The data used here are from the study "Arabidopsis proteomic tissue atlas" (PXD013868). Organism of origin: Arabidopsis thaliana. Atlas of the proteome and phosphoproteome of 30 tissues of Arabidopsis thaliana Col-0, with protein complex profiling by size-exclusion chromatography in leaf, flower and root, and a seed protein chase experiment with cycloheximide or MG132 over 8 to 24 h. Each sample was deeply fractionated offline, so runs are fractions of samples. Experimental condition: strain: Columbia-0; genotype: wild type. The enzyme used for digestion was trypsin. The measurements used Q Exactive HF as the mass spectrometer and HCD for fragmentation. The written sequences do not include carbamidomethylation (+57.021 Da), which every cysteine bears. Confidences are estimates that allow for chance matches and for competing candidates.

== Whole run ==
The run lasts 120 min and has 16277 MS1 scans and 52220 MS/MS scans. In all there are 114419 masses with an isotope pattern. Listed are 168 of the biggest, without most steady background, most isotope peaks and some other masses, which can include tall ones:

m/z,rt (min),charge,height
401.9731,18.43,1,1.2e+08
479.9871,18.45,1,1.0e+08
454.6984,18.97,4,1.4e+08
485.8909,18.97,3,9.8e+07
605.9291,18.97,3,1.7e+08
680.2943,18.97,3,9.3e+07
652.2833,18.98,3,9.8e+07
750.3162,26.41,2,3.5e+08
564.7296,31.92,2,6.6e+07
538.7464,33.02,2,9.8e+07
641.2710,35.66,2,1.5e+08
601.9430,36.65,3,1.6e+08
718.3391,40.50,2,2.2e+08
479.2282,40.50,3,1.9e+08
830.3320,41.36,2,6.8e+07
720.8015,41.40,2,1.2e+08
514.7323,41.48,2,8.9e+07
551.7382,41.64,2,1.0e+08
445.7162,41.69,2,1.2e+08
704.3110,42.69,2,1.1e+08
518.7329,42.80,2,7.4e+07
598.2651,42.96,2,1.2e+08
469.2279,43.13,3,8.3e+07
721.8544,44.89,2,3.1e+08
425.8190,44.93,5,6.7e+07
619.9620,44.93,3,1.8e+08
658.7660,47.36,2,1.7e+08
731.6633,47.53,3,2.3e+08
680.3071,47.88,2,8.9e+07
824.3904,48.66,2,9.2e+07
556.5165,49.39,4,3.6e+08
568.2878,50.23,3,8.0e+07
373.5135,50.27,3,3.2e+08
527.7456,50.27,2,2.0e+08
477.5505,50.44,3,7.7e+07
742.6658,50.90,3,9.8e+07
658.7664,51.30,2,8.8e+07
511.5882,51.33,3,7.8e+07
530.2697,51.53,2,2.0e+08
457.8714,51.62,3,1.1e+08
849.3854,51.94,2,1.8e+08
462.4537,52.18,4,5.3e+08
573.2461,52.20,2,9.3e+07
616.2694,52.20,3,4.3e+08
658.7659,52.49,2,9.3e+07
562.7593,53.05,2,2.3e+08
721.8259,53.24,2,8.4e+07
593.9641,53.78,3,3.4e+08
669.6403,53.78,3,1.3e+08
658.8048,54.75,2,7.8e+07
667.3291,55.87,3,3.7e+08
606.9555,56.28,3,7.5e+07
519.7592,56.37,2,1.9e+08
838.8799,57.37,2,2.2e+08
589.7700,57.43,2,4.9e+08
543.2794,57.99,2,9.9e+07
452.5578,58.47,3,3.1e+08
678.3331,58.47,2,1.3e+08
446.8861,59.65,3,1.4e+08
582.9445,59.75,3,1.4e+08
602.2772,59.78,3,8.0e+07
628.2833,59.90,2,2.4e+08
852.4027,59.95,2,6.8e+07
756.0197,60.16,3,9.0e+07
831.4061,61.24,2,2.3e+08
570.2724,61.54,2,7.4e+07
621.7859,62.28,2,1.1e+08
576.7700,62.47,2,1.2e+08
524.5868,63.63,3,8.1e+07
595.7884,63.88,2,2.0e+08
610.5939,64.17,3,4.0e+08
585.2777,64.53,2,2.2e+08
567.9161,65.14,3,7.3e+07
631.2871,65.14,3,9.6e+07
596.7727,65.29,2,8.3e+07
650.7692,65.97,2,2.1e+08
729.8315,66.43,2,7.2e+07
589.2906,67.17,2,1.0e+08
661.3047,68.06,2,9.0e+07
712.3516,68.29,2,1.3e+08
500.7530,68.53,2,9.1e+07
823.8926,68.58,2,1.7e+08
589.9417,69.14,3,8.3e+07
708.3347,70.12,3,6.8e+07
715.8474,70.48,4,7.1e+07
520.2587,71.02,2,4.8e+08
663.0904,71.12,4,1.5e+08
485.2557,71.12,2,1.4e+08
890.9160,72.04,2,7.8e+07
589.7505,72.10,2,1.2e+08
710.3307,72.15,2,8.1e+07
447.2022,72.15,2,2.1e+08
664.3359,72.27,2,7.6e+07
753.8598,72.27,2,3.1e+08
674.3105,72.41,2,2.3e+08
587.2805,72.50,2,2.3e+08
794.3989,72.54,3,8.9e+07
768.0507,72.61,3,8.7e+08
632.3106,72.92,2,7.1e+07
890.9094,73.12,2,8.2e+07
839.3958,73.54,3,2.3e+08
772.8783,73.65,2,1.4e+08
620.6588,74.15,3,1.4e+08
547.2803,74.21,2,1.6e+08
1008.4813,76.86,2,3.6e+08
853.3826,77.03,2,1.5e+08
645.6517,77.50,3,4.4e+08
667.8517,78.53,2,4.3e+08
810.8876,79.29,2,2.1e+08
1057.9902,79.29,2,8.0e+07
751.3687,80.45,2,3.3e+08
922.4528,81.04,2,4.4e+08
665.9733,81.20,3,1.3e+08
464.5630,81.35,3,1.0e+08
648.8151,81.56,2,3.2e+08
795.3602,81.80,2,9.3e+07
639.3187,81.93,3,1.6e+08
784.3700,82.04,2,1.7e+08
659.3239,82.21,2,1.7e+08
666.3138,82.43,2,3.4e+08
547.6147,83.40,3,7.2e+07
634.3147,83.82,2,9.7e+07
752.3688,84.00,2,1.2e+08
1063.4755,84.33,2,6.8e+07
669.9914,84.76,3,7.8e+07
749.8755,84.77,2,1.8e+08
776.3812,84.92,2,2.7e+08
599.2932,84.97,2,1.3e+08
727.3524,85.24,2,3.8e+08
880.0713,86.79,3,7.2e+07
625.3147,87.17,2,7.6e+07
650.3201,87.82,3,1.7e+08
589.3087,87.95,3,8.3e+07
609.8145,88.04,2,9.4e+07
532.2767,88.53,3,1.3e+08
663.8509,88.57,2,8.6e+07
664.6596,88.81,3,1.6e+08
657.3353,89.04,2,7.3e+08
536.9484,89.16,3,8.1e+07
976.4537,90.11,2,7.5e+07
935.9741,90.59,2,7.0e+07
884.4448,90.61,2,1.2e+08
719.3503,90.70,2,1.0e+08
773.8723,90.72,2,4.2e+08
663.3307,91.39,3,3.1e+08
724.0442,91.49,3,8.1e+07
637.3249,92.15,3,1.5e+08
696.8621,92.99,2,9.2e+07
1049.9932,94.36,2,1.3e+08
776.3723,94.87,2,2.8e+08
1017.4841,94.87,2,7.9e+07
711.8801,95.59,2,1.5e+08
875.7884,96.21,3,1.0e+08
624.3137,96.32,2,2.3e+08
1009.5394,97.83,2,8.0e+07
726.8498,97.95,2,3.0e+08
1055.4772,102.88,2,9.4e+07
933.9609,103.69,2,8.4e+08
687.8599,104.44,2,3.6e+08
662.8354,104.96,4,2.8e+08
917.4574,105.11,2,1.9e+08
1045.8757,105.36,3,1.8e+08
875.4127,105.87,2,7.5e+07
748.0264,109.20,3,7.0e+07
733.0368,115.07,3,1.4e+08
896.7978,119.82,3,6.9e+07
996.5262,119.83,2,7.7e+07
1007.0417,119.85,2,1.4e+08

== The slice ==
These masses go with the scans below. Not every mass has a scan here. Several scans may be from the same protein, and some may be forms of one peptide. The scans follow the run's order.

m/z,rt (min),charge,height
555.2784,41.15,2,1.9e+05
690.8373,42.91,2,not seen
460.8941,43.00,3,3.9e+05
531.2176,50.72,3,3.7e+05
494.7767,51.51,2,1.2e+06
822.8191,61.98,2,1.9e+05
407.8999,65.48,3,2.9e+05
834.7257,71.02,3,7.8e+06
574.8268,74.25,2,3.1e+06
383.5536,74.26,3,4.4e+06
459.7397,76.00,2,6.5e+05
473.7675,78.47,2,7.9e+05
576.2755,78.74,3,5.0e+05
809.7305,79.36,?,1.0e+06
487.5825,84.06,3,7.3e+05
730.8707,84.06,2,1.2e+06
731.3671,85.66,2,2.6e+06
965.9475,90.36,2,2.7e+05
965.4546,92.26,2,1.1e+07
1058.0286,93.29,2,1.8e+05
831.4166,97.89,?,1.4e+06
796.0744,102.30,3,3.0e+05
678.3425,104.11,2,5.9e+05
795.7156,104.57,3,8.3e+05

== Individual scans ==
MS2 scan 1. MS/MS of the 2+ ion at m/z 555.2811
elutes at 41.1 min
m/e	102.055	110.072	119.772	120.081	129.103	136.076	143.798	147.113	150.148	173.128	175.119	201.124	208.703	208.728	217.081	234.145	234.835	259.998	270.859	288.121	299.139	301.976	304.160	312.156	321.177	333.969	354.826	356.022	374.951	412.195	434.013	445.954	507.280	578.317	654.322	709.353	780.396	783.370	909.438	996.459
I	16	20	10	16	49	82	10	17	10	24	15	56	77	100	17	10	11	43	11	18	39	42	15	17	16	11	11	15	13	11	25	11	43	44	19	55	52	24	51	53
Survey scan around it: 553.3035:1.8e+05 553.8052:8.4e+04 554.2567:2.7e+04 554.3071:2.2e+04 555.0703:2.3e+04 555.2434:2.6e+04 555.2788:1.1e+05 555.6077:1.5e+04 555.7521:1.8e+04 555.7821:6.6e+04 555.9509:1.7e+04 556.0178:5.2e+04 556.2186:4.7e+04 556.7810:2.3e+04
Best hit: LSEAMASVSSK - firm, 99%
From: DUF1216 domain-containing protein (At3g28830, A0A654FDI8)
What each peak is: 102.055 E immonium, 129.103 y(1)-H2O+, 147.113 y(1)+, 173.128 a(2)+, 201.124 b(2)+, 234.145 y(2)+, 288.121 int SEA, 312.156 b(3)-H2O+, 321.177 y(3)+, 507.280 y(5)+, 578.317 y(6)+, 709.353 y(7)+, 780.396 y(8)+, 909.438 y(9)+, 996.459 y(10)+

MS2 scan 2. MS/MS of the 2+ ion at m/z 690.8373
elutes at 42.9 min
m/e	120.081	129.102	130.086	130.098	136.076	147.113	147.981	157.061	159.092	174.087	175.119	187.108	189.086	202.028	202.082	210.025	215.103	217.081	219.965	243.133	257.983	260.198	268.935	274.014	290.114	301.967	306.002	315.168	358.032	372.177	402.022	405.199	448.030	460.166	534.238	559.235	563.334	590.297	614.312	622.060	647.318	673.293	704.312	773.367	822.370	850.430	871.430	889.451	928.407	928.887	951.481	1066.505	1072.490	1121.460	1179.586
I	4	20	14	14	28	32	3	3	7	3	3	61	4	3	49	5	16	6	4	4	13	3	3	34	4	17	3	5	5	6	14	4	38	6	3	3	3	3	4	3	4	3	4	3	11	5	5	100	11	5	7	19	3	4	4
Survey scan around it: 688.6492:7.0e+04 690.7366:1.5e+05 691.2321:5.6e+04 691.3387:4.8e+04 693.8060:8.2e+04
Best hit: SNLDTSKDEMLK - firm, 99%
From: DUF1216 domain-containing protein (At3g28830, A0A654FDI8)
What each peak is: 129.102 y(1)-H2O+, 130.086 y(1)-NH3+, 147.113 y(1)+, 174.087 a(2)+, 202.082 b(2)+, 260.198 y(2)+, 315.168 b(3)+, 590.297 y(10)++, 647.318 y(11)++, 850.430 y(7)+, 951.481 y(8)+, 1066.505 y(9)+, 1121.460 b(10)+, 1179.586 y(10)+

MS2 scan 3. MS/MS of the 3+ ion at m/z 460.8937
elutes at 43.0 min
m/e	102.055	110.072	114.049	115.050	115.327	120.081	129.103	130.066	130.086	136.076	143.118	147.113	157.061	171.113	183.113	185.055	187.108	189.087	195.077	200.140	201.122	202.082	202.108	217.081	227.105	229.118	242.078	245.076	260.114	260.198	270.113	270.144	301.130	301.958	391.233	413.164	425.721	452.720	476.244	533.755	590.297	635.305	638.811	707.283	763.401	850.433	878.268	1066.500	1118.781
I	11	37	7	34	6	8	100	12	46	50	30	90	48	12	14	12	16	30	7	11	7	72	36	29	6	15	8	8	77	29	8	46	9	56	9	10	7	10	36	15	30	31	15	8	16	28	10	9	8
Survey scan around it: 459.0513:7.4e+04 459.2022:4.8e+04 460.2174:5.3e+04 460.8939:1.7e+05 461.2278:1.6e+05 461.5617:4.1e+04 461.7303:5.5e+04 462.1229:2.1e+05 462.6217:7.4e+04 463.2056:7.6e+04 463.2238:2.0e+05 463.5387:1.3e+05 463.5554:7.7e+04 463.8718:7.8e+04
Same neutral mass as scan 2, at another charge and at about the same time. Recurring here: scan 2's b(2)+, y(1)+, y(2)+, y(7)+, y(9)+ and y(10)++.
Best hit: SNLDTSKDEMLK - firm, 99%
From: DUF1216 domain-containing protein (At3g28830, A0A654FDI8)
What each peak is: 102.055 E immonium, 129.103 y(1)-H2O+, 130.086 y(1)-NH3+, 147.113 y(1)+, 185.055 b(2)-NH3+, 202.082 b(2)+, 260.198 y(2)+, 391.233 y(3)+, 413.164 b(4)-NH3+, 425.721 y(7)++, 476.244 y(8)++, 533.755 y(9)++, 590.297 y(10)++, 635.305 y(5)+, 638.811 y(11)-NH3++, 763.401 y(6)+, 850.433 y(7)+, 1066.500 y(9)+

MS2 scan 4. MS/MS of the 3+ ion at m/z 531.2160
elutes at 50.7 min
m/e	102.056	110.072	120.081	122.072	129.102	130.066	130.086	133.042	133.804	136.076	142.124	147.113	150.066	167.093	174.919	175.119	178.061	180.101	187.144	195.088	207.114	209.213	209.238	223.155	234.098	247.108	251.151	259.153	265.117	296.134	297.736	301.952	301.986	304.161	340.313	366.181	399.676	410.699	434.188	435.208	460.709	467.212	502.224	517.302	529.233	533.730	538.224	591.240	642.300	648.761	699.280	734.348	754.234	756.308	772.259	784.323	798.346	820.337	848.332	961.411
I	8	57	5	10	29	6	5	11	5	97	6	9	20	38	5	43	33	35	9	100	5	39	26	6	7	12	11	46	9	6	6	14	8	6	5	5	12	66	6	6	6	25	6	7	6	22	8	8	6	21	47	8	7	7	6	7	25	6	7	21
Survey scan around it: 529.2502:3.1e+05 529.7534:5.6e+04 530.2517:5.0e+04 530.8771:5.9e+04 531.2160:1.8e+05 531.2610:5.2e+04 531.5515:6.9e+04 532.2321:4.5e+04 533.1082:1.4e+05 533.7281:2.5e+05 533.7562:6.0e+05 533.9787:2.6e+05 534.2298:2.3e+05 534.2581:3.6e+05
Best hit: GHTDDMDMGDWRR - firm, 99%
From: Protein CROWDED NUCLEI 2 (CRWN2, Q9SAF6)
What each peak is: 110.072 H immonium, 167.093 a(2)+, 175.119 y(1)+, 195.088 b(2)+, 259.153 y(3)++, 296.134 b(3)+, 410.699 y(6)++, 517.302 y(3)+, 533.730 y(8)++, 591.240 y(9)++, 648.761 y(10)++, 699.280 y(11)++, 754.234 b(7)-H2O+, 772.259 b(7)+

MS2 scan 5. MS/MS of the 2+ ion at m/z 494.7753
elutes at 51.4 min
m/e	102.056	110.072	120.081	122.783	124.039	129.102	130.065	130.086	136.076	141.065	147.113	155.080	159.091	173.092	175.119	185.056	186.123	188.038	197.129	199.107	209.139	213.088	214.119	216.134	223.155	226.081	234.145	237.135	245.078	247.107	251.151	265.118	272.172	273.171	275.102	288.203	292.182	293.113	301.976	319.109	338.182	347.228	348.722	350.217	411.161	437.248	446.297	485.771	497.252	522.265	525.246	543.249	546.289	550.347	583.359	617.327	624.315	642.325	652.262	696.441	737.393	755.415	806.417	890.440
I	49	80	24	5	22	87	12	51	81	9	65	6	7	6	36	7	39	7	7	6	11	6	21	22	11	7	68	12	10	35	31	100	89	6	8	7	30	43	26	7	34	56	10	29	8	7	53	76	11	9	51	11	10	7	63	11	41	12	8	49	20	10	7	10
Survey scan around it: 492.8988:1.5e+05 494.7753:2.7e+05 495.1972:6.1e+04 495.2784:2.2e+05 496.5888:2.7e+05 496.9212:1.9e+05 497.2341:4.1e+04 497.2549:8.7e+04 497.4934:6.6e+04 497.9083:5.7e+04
Best hit: EYLHVLSK - firm, 99%
From: Anther-specific proline-rich protein APG (APG, P40602)
What each peak is: 102.056 a(1)+, 110.072 H immonium, 129.102 y(1)-H2O+, 130.086 y(1)-NH3+, 136.076 Y immonium, 147.113 y(1)+, 209.139 int HV-CO, 216.134 y(2)-H2O+, 223.155 int LH-CO, 234.145 y(2)+, 237.135 int HV, 251.151 int LH, 265.118 a(2)+, 275.102 b(2)-H2O+, 292.182 y(5)++, 293.113 b(2)+, 347.228 y(3)+, 348.722 y(6)++, 350.217 int LHV, 437.248 int HVLS, 446.297 y(4)+, 485.771 prec-H2O++, 525.246 b(4)-H2O+, 543.249 b(4)+, 583.359 y(5)+, 624.315 b(5)-H2O+, 642.325 b(5)+, 696.441 y(6)+, 737.393 b(6)-H2O+, 755.415 b(6)+

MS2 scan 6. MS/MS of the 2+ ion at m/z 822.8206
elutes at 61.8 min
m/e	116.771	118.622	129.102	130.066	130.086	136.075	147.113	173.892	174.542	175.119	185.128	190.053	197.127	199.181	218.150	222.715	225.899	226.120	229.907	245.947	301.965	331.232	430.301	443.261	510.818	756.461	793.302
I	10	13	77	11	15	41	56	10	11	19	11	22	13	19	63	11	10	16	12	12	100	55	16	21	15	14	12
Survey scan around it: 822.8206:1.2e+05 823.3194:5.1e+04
Best hit: unassigned

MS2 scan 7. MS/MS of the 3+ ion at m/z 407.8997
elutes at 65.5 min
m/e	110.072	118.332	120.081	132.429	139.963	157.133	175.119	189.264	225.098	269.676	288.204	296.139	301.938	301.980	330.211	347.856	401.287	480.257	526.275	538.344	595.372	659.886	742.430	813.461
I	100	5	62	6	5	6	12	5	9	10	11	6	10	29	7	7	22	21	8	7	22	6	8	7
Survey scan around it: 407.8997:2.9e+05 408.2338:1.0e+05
Best hit: HSALAFGHLLR - firm, 99%
From: Uncharacterized protein F14F8_60 (F14F8_60, Q9LFV8)
What each peak is: 110.072 H immonium, 120.081 F immonium, 175.119 y(1)+, 225.098 b(2)+, 269.676 y(4)++, 288.204 y(2)+, 296.139 b(3)+, 401.287 y(3)+, 480.257 b(5)+, 538.344 y(4)+, 595.372 y(5)+, 742.430 y(6)+, 813.461 y(7)+

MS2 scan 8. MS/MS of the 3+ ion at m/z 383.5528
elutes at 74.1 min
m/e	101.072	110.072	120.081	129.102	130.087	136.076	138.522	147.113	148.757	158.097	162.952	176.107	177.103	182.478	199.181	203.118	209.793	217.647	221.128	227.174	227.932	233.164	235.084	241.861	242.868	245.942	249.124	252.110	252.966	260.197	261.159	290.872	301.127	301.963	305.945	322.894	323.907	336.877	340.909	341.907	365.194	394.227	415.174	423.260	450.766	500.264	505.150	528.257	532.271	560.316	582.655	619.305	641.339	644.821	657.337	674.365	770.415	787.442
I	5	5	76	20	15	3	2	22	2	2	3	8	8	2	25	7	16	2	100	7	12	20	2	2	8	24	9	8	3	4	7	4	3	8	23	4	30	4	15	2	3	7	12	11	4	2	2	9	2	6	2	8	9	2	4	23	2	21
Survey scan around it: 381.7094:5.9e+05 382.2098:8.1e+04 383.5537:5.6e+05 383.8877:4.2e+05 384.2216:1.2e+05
Best hit: TFLLNHYLK - firm, 99%
From: DUF1216 domain-containing protein (At3g28830, A0A654FDI8)
What each peak is: 110.072 H immonium, 120.081 F immonium, 129.102 y(1)-H2O+, 130.087 y(1)-NH3+, 136.076 Y immonium, 147.113 y(1)+, 199.181 int LL-CO, 221.128 a(2)+, 227.174 int LL, 233.164 int FL-CO, 249.124 b(2)+, 252.110 int NH, 260.197 y(2)+, 261.159 int FL, 301.127 int HY, 365.194 int LNH, 394.227 y(6)++, 415.174 int NHY, 423.260 y(3)+, 450.766 y(7)++, 528.257 int LNHY, 560.316 y(4)+, 657.337 y(5)-NH3+, 674.365 y(5)+, 770.415 y(6)-NH3+, 787.442 y(6)+

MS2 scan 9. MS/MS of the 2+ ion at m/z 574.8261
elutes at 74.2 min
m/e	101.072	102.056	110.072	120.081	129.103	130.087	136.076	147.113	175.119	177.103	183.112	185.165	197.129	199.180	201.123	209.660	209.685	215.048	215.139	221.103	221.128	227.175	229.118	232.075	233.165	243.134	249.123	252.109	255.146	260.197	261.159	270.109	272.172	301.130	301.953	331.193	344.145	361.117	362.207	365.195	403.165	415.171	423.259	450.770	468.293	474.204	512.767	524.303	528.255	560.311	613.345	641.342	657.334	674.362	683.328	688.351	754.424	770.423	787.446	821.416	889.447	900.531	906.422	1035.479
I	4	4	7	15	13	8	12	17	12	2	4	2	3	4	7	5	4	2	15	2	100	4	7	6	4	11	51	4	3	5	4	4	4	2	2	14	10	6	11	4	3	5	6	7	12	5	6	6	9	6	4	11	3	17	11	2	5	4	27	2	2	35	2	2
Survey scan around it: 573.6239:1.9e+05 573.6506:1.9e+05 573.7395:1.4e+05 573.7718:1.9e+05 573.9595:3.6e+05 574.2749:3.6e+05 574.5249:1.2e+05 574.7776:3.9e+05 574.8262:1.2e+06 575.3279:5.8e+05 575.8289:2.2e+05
Same neutral mass as scan 8, at another charge and at about the same time. The peaks in common include that scan's b(2)+, y(1)+, y(2)+, y(3)+, y(5)+, y(6)+ and y(7)++.
Best hit: TFLLNHYLK - firm, 99%
From: DUF1216 domain-containing protein (At3g28830, A0A654FDI8)
What each peak is: 110.072 H immonium, 120.081 F immonium, 129.103 y(1)-H2O+, 130.087 y(1)-NH3+, 136.076 Y immonium, 147.113 y(1)+, 199.180 int LL-CO, 221.128 a(2)+, 227.175 int LL, 233.165 int FL-CO, 249.123 b(2)+, 252.109 int NH, 260.197 y(2)+, 261.159 int FL, 301.130 int HY, 362.207 b(3)+, 365.195 int LNH, 415.171 int NHY, 423.259 y(3)+, 450.770 y(7)++, 524.303 y(8)++, 528.255 int LNHY, 657.334 y(5)-NH3+, 674.362 y(5)+, 770.423 y(6)-NH3+, 787.446 y(6)+, 900.531 y(7)+

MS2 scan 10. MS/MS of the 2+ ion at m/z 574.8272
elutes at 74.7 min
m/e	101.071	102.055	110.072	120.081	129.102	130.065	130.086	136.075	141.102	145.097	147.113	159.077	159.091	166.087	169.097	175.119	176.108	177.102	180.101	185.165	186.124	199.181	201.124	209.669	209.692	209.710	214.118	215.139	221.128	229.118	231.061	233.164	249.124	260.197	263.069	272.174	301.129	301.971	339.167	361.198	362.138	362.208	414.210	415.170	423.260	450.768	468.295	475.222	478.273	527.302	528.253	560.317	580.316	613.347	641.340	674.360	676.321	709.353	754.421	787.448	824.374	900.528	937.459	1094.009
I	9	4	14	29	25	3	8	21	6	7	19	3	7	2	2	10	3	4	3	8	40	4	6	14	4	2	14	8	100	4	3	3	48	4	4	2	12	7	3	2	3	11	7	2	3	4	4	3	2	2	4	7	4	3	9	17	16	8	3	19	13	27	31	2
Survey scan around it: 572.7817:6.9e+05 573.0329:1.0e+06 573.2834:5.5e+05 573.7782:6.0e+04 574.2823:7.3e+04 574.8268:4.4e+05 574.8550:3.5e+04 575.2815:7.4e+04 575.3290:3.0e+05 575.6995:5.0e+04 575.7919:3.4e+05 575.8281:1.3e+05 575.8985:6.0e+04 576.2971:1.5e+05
The same precursor as scan 9. Recurring here: scan 9's b(3)+, y(1)+, y(2)+, y(3)+, y(5)+, y(6)+, y(7)+ and y(7)++.
Best hit: TFLLNHYLK - firm, 99%
From: DUF1216 domain-containing protein (At3g28830, A0A654FDI8)
What each peak is: 110.072 H immonium, 120.081 F immonium, 129.102 y(1)-H2O+, 130.086 y(1)-NH3+, 136.075 Y immonium, 147.113 y(1)+, 221.128 a(2)+, 249.124 b(2)+, 260.197 y(2)+, 301.129 int HY, 362.208 b(3)+, 414.210 int HYL, 415.170 int NHY, 423.260 y(3)+, 450.768 y(7)++, 528.253 int LNHY, 560.317 y(4)+, 674.360 y(5)+, 787.448 y(6)+, 900.528 y(7)+

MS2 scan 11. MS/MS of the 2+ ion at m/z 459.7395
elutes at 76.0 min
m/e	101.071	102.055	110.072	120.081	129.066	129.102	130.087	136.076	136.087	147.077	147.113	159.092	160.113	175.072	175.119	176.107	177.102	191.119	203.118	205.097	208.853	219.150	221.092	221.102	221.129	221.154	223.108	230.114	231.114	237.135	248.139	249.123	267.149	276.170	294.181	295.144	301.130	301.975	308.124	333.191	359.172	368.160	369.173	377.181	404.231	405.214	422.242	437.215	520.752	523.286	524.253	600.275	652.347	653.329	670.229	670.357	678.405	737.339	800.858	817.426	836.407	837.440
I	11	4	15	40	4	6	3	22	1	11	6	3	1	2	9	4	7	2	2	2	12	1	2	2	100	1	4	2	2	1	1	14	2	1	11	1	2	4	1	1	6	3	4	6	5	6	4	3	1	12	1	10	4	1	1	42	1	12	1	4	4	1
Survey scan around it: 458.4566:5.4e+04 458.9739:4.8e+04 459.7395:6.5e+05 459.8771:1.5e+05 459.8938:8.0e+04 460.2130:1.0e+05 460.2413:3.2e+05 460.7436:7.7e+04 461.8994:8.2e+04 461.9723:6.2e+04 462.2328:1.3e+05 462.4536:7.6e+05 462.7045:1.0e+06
Best hit: TFFTQFK - firm, 99%
From: DUF1216 domain-containing protein (At3g28830, A0A654FDI8)
What each peak is: 101.071 Q immonium, 120.081 F immonium, 129.102 y(1)-H2O+, 130.087 y(1)-NH3+, 147.113 y(1)+, 221.129 a(2)+, 230.114 int TQ, 231.114 b(2)-H2O+, 249.123 b(2)+, 267.149 int FF-CO, 276.170 y(2)-H2O+, 294.181 y(2)+, 295.144 int FF, 359.172 int FTQ-H2O, 377.181 int FTQ, 404.231 y(3)-H2O+, 405.214 y(3)-NH3+, 422.242 y(3)+, 523.286 y(4)+, 524.253 int FFTQ, 652.347 y(5)-H2O+, 653.329 y(5)-NH3+, 670.357 y(5)+, 817.426 y(6)+
Likely interfering peptide: SSYGFVHYFDR, charge 3, m/z 459.88; its peaks: 175.072 b(2)+, 175.119 y(1)+, 437.215 y(3)+, 600.275 y(4)+, 737.339 y(5)+, 836.407 y(6)+

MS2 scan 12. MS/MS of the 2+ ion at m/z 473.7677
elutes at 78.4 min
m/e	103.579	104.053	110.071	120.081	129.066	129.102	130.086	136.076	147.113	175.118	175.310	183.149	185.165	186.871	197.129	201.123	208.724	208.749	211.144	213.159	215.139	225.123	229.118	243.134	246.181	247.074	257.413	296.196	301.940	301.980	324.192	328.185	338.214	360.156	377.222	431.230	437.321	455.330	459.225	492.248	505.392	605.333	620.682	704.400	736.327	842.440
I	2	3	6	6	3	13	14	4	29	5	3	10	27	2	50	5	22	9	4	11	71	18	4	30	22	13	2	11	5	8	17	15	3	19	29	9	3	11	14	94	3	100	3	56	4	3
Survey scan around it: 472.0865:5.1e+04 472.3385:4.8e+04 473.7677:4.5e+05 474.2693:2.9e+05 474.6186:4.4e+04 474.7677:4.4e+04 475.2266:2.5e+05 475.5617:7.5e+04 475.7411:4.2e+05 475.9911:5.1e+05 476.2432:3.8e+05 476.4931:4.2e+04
Best hit: ELVIDMVK - firm, 99%
From: DUF1216 domain-containing protein (At3g28830, A0A654FDI8)
What each peak is: 104.053 M immonium, 129.102 y(1)-H2O+, 130.086 y(1)-NH3+, 147.113 y(1)+, 185.165 int LV-CO, 201.123 int ID-CO, 213.159 int LV, 215.139 a(2)+, 225.123 b(2)-H2O+, 229.118 int ID, 243.134 b(2)+, 246.181 y(2)+, 247.074 int DM, 324.192 b(3)-H2O+, 328.185 int VID, 360.156 int IDM, 377.222 y(3)+, 459.225 int VIDM, 492.248 y(4)+, 605.333 y(5)+, 704.400 y(6)+

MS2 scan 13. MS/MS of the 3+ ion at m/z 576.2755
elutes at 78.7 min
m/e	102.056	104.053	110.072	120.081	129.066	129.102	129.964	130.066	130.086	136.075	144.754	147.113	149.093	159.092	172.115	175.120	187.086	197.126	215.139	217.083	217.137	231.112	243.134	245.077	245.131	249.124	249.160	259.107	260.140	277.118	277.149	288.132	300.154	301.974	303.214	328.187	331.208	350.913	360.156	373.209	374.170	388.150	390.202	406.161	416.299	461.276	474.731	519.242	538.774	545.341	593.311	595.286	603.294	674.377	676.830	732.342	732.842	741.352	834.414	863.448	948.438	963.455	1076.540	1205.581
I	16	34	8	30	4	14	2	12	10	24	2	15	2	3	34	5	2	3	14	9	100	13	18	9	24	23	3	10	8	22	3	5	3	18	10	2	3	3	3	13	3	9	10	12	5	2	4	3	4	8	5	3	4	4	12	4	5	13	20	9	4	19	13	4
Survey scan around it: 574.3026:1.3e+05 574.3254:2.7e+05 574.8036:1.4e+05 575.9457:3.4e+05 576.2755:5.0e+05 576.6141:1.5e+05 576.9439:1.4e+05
Best hit: MLEFELECEEIRK picked at isotope +1 - firm, 99%
From: Protein CROWDED NUCLEI 2 (CRWN2, Q9SAF6)
What each peak is: 102.056 E immonium, 104.053 M immonium, 120.081 F immonium, 129.102 y(1)-H2O+, 130.086 y(1)-NH3+, 147.113 y(1)+, 215.139 int LE-CO, 217.137 a(2)+, 243.134 int LE, 245.131 b(2)+, 249.124 int EF-CO, 259.107 int EF-H2O, 277.118 int EF, 303.214 y(2)+, 374.170 b(3)+, 388.150 int EFE-H2O, 390.202 int LEF, 406.161 int EFE, 416.299 y(3)+, 519.242 int LEFE, 538.774 y(8)++, 545.341 y(4)+, 603.294 y(9)++, 674.377 y(5)+, 676.830 y(10)++, 732.342 y(11)-H2O++, 732.842 y(11)-NH3++, 741.352 y(11)++, 834.414 y(6)+, 963.455 y(7)+, 1076.540 y(8)+, 1205.581 y(9)+

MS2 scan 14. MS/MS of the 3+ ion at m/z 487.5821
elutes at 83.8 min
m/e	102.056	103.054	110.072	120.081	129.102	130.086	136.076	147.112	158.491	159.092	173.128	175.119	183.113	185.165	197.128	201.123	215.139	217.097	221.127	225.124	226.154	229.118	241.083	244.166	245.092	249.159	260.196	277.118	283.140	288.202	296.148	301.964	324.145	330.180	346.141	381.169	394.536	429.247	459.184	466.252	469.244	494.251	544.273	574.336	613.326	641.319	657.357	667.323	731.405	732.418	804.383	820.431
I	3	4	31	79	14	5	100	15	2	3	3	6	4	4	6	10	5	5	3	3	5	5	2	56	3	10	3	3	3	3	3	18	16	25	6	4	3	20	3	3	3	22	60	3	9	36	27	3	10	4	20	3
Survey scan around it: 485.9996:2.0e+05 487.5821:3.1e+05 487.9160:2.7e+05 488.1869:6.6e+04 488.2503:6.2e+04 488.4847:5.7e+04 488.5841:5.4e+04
Best hit: HWGIFYIDGQPK - firm, 99%
From: Glucan endo-1,3-beta-glucosidase 5 (At4g31140, Q9M088)
What each peak is: 110.072 H immonium, 120.081 F immonium, 129.102 y(1)-H2O+, 130.086 y(1)-NH3+, 136.076 Y immonium, 147.112 y(1)+, 159.092 W immonium, 201.123 int ID-CO, 226.154 y(2)-H2O+, 229.118 int ID, 244.166 y(2)+, 283.140 int GQP, 296.148 a(2)+, 324.145 b(2)+, 381.169 b(3)+, 429.247 y(4)+, 494.251 b(4)+, 544.273 y(5)+, 613.326 a(5)+, 641.319 b(5)+, 657.357 y(6)+, 804.383 b(6)+, 820.431 y(7)+

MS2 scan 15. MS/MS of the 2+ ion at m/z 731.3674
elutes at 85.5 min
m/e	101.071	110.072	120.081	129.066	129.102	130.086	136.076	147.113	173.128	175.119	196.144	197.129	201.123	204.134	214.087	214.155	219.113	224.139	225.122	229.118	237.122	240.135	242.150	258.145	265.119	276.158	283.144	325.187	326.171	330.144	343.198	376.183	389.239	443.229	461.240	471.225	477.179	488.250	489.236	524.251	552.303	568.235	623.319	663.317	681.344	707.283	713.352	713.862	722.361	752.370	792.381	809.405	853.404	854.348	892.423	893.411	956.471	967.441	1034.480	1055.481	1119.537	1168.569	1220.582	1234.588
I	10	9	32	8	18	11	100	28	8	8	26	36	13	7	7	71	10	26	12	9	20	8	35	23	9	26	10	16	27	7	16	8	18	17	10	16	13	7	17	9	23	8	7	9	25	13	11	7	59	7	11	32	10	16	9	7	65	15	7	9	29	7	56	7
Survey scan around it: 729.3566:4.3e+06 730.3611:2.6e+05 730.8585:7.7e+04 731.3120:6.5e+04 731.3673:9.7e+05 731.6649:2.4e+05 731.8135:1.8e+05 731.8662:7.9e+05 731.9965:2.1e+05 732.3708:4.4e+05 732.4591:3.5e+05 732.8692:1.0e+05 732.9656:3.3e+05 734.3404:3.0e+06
Best hit: QLTYFQEYIEK - firm, 99%
From: a variant or close relative of Anther-specific proline-rich protein APG (APG, P40602)
What each peak is: 101.071 a(1)+, 120.081 F immonium, 129.102 y(1)-H2O+, 130.086 y(1)-NH3+, 136.076 Y immonium, 147.113 y(1)+, 214.155 a(2)+, 224.139 b(2)-H2O+, 225.122 b(2)-NH3+, 237.122 int TY-CO, 242.150 b(2)+, 258.145 y(2)-H2O+, 265.119 int TY, 276.158 y(2)+, 325.187 b(3)-H2O+, 326.171 b(3)-NH3+, 343.198 b(3)+, 389.239 y(3)+, 488.250 b(4)-H2O+, 489.236 b(4)-NH3+, 552.303 y(4)+, 681.344 y(5)+, 722.361 prec-H2O++, 792.381 y(6)-NH3+, 809.405 y(6)+, 892.423 b(7)-H2O+, 893.411 b(7)-NH3+, 956.471 y(7)+, 1055.481 b(8)-H2O+, 1119.537 y(8)+, 1168.569 b(9)-H2O+, 1220.582 y(9)+

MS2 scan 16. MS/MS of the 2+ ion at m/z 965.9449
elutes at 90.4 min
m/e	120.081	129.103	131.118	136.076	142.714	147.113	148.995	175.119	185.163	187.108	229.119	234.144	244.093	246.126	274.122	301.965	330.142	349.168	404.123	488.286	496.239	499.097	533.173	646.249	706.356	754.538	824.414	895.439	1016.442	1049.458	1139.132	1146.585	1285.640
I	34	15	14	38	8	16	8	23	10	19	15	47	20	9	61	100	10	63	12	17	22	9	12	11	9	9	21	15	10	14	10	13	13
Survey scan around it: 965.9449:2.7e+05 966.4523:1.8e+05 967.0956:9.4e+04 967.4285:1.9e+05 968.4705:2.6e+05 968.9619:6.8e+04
Best hit: ICNEELNYASQLFN(deam)SK - firm, 99%
From: Anther-specific proline-rich protein APG (APG, P40602)
What each peak is: 120.081 F immonium, 129.103 y(1)-H2O+, 136.076 Y immonium, 147.113 y(1)+, 234.144 y(2)+, 244.093 int NE, 246.126 a(2)+, 274.122 b(2)+, 349.168 y(3)+, 404.123 int CNE, 496.239 y(4)+, 646.249 b(5)+, 824.414 y(7)+, 1285.640 y(11)+

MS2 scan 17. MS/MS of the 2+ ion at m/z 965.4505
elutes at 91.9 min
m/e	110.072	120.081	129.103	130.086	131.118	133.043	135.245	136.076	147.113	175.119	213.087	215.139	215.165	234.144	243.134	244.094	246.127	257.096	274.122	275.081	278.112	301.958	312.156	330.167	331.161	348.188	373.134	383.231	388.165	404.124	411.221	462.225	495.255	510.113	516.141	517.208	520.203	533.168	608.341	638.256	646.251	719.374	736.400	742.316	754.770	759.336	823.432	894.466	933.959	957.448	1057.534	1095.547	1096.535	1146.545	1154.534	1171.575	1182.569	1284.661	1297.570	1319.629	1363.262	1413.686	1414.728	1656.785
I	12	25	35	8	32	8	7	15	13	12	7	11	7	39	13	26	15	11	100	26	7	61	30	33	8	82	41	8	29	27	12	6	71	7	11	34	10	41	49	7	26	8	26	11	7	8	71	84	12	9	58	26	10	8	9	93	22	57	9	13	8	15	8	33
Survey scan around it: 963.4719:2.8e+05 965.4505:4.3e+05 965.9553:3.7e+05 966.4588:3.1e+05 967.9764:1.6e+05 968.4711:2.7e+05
Compared with scan 16, this peptide measures about 0.99 Da lighter. Shared peaks include that scan's b(2)+, b(5)+, y(1)+ and y(2)+. Shifted by that mass: scan 16's y(3)+ to 348.188, y(4)+ to 495.255, y(7)+ to 823.432, y(11)+ to 1284.661.
Best hit: ICNEELNYASQLFNSK - firm, 99%
From: Anther-specific proline-rich protein APG (APG, P40602)
What each peak is: 120.081 F immonium, 129.103 y(1)-H2O+, 130.086 y(1)-NH3+, 133.043 C(cam) immonium, 136.076 Y immonium, 147.113 y(1)+, 215.139 int EL-CO, 234.144 y(2)+, 243.134 int EL, 244.094 int NE, 246.127 a(2)+, 274.122 b(2)+, 275.081 int CN, 278.112 int NY, 331.161 y(3)-NH3+, 348.188 y(3)+, 373.134 int NEE, 388.165 b(3)+, 404.124 int CNE, 495.255 y(4)+, 517.208 b(4)+, 533.168 int CNEE, 608.341 y(5)+, 646.251 b(5)+, 719.374 y(6)-NH3+, 736.400 y(6)+, 759.336 b(6)+, 823.432 y(7)+, 894.466 y(8)+, 1057.534 y(9)+, 1171.575 y(10)+, 1284.661 y(11)+, 1656.785 y(14)+

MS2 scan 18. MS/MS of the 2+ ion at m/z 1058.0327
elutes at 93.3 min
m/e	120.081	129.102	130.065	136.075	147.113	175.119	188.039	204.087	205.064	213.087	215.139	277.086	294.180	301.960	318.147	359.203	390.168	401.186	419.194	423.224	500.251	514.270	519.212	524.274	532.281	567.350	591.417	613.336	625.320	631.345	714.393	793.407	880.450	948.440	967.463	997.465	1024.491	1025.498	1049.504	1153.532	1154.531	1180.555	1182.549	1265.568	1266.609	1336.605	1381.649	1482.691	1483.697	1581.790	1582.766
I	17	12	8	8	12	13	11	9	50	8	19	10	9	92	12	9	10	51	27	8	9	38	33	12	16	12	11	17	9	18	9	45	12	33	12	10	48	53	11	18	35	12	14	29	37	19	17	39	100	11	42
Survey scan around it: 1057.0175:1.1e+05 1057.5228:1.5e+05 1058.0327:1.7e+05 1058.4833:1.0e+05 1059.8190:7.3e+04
Best hit: GM(ox)ITLVTDLEGSSPATTEFK picked at isotope +2 - firm, 99%
From: DUF1216 domain-containing protein (At3g28830, A0A654FDI8)
What each peak is: 120.081 F immonium, 129.102 y(1)-H2O+, 147.113 y(1)+, 205.064 b(2)+, 215.139 int IT, 294.180 y(2)+, 318.147 b(3)+, 401.186 b(4)-H2O+, 419.194 b(4)+, 423.224 y(3)+, 514.270 b(5)-H2O+, 524.274 y(4)+, 532.281 b(5)+, 567.350 b(6)-CH4SO+, 613.336 b(6)-H2O+, 625.320 y(5)+, 631.345 b(6)+, 714.393 b(7)-H2O+, 793.407 y(7)+, 880.450 y(8)+, 967.463 y(9)+, 1024.491 y(10)+, 1025.498 y(10)+ M+1, 1153.532 y(11)+, 1154.531 y(11)+ M+1, 1266.609 y(12)+, 1381.649 y(13)+, 1482.691 y(14)+, 1483.697 y(14)+ M+1, 1581.790 y(15)+

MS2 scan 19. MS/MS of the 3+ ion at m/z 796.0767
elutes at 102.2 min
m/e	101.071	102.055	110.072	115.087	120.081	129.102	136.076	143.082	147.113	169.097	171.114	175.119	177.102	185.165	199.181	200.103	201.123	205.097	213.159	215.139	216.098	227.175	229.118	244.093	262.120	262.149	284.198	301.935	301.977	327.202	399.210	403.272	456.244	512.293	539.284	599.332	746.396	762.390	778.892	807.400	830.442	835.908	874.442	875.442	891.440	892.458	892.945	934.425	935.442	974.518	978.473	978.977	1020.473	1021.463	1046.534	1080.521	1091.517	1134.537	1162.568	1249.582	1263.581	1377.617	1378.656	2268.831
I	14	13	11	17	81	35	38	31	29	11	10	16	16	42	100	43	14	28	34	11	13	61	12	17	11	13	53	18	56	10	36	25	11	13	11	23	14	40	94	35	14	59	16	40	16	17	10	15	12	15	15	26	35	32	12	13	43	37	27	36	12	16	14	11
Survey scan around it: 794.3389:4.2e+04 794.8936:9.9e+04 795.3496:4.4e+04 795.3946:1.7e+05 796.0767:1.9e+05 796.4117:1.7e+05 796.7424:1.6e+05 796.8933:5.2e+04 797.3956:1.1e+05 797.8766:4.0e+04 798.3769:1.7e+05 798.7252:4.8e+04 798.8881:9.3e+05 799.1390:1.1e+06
Best hit: LLGFGDLGGPPLSAAEEYSLHSR - firm, 99%
From: Appr-1-p processing enzyme family protein (At1g69340, Q94JV1)
What each peak is: 102.055 E immonium, 110.072 H immonium, 115.087 int AA-CO, 120.081 F immonium, 136.076 Y immonium, 143.082 int AA, 171.114 int LG, 175.119 y(1)+, 177.102 int GF-CO, 199.181 a(2)+, 201.123 int LS, 205.097 int GF, 227.175 b(2)+, 229.118 int DL, 262.120 int GFG, 262.149 y(2)+, 284.198 b(3)+, 399.210 y(3)+, 512.293 y(4)+, 599.332 y(5)+, 762.390 y(6)+, 778.892 y(14)++, 807.400 y(15)++, 830.442 b(9)+, 835.908 y(16)++, 891.440 y(7)+, 892.458 y(17)++, 978.473 y(19)++, 978.977 y(19)++ M+1, 1020.473 y(8)+, 1080.521 y(21)++, 1091.517 y(9)+, 1162.568 y(10)+, 1249.582 y(11)+

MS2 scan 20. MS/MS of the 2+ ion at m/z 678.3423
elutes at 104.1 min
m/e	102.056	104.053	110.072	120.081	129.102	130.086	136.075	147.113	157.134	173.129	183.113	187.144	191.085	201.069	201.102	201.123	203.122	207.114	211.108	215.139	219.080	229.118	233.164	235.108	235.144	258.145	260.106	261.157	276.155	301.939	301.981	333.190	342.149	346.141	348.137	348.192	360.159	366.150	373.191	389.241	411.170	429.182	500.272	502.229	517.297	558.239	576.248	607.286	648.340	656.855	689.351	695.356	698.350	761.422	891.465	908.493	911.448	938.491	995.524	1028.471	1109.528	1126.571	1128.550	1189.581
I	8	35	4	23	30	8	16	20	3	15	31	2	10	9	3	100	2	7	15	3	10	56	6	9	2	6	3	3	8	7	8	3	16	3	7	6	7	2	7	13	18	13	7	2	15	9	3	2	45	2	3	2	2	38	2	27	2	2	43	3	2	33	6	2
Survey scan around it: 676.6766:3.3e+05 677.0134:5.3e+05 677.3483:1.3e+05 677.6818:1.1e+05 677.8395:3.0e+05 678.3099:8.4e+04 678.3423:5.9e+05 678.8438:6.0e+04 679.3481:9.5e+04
Best hit: EVMSFIMQLEK picked at isotope +1 - firm, 99%
From: DUF1216 domain-containing protein (At3g28830, A0A654FDI8)
What each peak is: 102.056 a(1)+, 104.053 M immonium, 120.081 F immonium, 129.102 y(1)-H2O+, 130.086 y(1)-NH3+, 147.113 y(1)+, 191.085 int MS-CO, 201.069 int MS-H2O, 201.123 a(2)+, 207.114 int SF-CO, 211.108 b(2)-H2O+, 219.080 int MS, 229.118 b(2)+, 235.108 int SF, 258.145 y(2)-H2O+, 260.106 int MQ, 276.155 y(2)+, 342.149 b(3)-H2O+, 348.137 int MSF-H2O, 348.192 int SFI, 360.159 b(3)+, 366.150 int MSF, 373.191 int IMQ, 389.241 y(3)+, 429.182 b(4)-H2O+, 500.272 y(4)-NH3+, 502.229 int MQLE, 517.297 y(4)+, 576.248 b(5)-H2O+, 648.340 y(5)+, 761.422 y(6)+, 891.465 y(7)-NH3+, 908.493 y(7)+, 995.524 y(8)+, 1109.528 y(9)-NH3+, 1126.571 y(9)+

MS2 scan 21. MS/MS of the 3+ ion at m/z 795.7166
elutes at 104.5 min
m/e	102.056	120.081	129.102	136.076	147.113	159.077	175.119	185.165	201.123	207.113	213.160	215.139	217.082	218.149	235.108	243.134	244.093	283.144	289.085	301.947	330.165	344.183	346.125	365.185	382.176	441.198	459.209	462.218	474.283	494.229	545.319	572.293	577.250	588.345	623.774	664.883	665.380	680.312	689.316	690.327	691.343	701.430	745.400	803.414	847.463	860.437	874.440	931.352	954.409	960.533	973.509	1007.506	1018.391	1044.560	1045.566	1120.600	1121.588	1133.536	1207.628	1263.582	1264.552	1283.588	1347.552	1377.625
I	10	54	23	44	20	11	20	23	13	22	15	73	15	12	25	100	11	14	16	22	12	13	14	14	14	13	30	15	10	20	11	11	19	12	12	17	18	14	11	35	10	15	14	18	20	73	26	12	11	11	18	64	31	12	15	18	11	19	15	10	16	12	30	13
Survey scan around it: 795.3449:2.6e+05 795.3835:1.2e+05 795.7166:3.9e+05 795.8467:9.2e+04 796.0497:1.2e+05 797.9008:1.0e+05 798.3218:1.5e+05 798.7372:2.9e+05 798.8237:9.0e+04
Best hit: GTPMRPGAM(ox)DAYLFGLIDEDAK picked at isotope +1 - fair, 70%; alternatively GTPM(ox)RPGAMDAYLFGLIDEDAK picked at isotope +1 - speculative, 20%
These differ only in where the modification sits.
From: Glucan endo-1,3-beta-glucosidase 5 (At4g31140, Q9M088)
What each peak is (best match): 102.056 E immonium, 120.081 F immonium, 129.102 y(1)-H2O+, 136.076 Y immonium, 147.113 y(1)+, 159.077 b(2)+, 201.123 y(2)-NH3+, 218.149 y(2)+, 462.218 y(4)+, 577.250 y(5)+, 623.774 b(12)-H2O++, 680.312 b(7)-NH3+, 689.316 b(13)++, 690.327 y(6)+, 803.414 y(7)+, 860.437 y(8)+, 1007.506 y(9)+, 1120.600 y(10)+, 1264.552 b(12)+, 1377.625 b(13)+

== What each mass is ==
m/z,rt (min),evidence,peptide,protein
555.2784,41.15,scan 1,LSEAMASVSSK,DUF1216 domain-containing protein (A0A654FDI8)
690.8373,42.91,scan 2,SNLDTSKDEMLK,DUF1216 domain-containing protein (A0A654FDI8)
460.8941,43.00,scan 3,SNLDTSKDEMLK,DUF1216 domain-containing protein (A0A654FDI8)
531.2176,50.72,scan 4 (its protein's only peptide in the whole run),GHTDDMDMGDWRR,CRWN2 (rests on one peptide)
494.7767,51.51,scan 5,EYLHVLSK,APG
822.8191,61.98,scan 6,no label,-
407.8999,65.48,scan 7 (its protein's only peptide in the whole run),HSALAFGHLLR,Uncharacterized protein F14F8_60 (Q9LFV8) (rests on one peptide)
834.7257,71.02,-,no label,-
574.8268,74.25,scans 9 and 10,TFLLNHYLK,DUF1216 domain-containing protein (A0A654FDI8)
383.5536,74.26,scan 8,TFLLNHYLK,DUF1216 domain-containing protein (A0A654FDI8)
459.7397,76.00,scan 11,TFFTQFK,DUF1216 domain-containing protein (A0A654FDI8)
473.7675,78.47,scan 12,ELVIDMVK,DUF1216 domain-containing protein (A0A654FDI8)
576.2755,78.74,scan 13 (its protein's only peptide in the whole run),MLEFELECEEIRK picked at isotope +1,CRWN2 (rests on one peptide)
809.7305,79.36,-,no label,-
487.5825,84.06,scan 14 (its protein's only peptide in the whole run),HWGIFYIDGQPK,At4g31140 (rests on one peptide)
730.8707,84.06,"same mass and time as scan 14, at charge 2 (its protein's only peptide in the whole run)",HWGIFYIDGQPK,At4g31140 (rests on one peptide)
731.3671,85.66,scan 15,QLTYFQEYIEK,a variant or close relative of APG
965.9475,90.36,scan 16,ICNEELNYASQLFN(deam)SK,APG
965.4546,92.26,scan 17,ICNEELNYASQLFNSK,APG
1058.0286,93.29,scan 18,GM(ox)ITLVTDLEGSSPATTEFK picked at isotope +2,DUF1216 domain-containing protein (A0A654FDI8)
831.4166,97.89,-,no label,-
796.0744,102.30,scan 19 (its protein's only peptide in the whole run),LLGFGDLGGPPLSAAEEYSLHSR,Appr-1-p processing enzyme family protein (Q94JV1) (rests on one peptide)
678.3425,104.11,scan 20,EVMSFIMQLEK picked at isotope +1,DUF1216 domain-containing protein (A0A654FDI8)
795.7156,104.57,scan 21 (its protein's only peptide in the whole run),GTPMRPGAM(ox)DAYLFGLIDEDAK picked at isotope +1 (site uncertain),At4g31140 (rests on one peptide)

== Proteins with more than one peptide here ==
- Scans 1, 2, 3, 8, 9, 10, 11, 12, 18 and 20: 7 peptides of DUF1216 domain-containing protein (At3g28830, A0A654FDI8). These scans cover residues 25-33, 50-76, 152-159, 379-389, 433-443 and 452-463 of its 539 residues.
- Scans 4 and 13: 2 peptides of Protein CROWDED NUCLEI 2 (CRWN2, Q9SAF6). These scans cover residues 53-65 and 386-398 of its 1128 residues.
- Scans 5, 15, 16 and 17: 3 peptides of Anther-specific proline-rich protein APG (APG, P40602) or of its close relatives.
- Scans 14 and 21: 2 peptides of Glucan endo-1,3-beta-glucosidase 5 (At4g31140, Q9M088). These scans cover residues 299-320 and 330-341 of its 484 residues.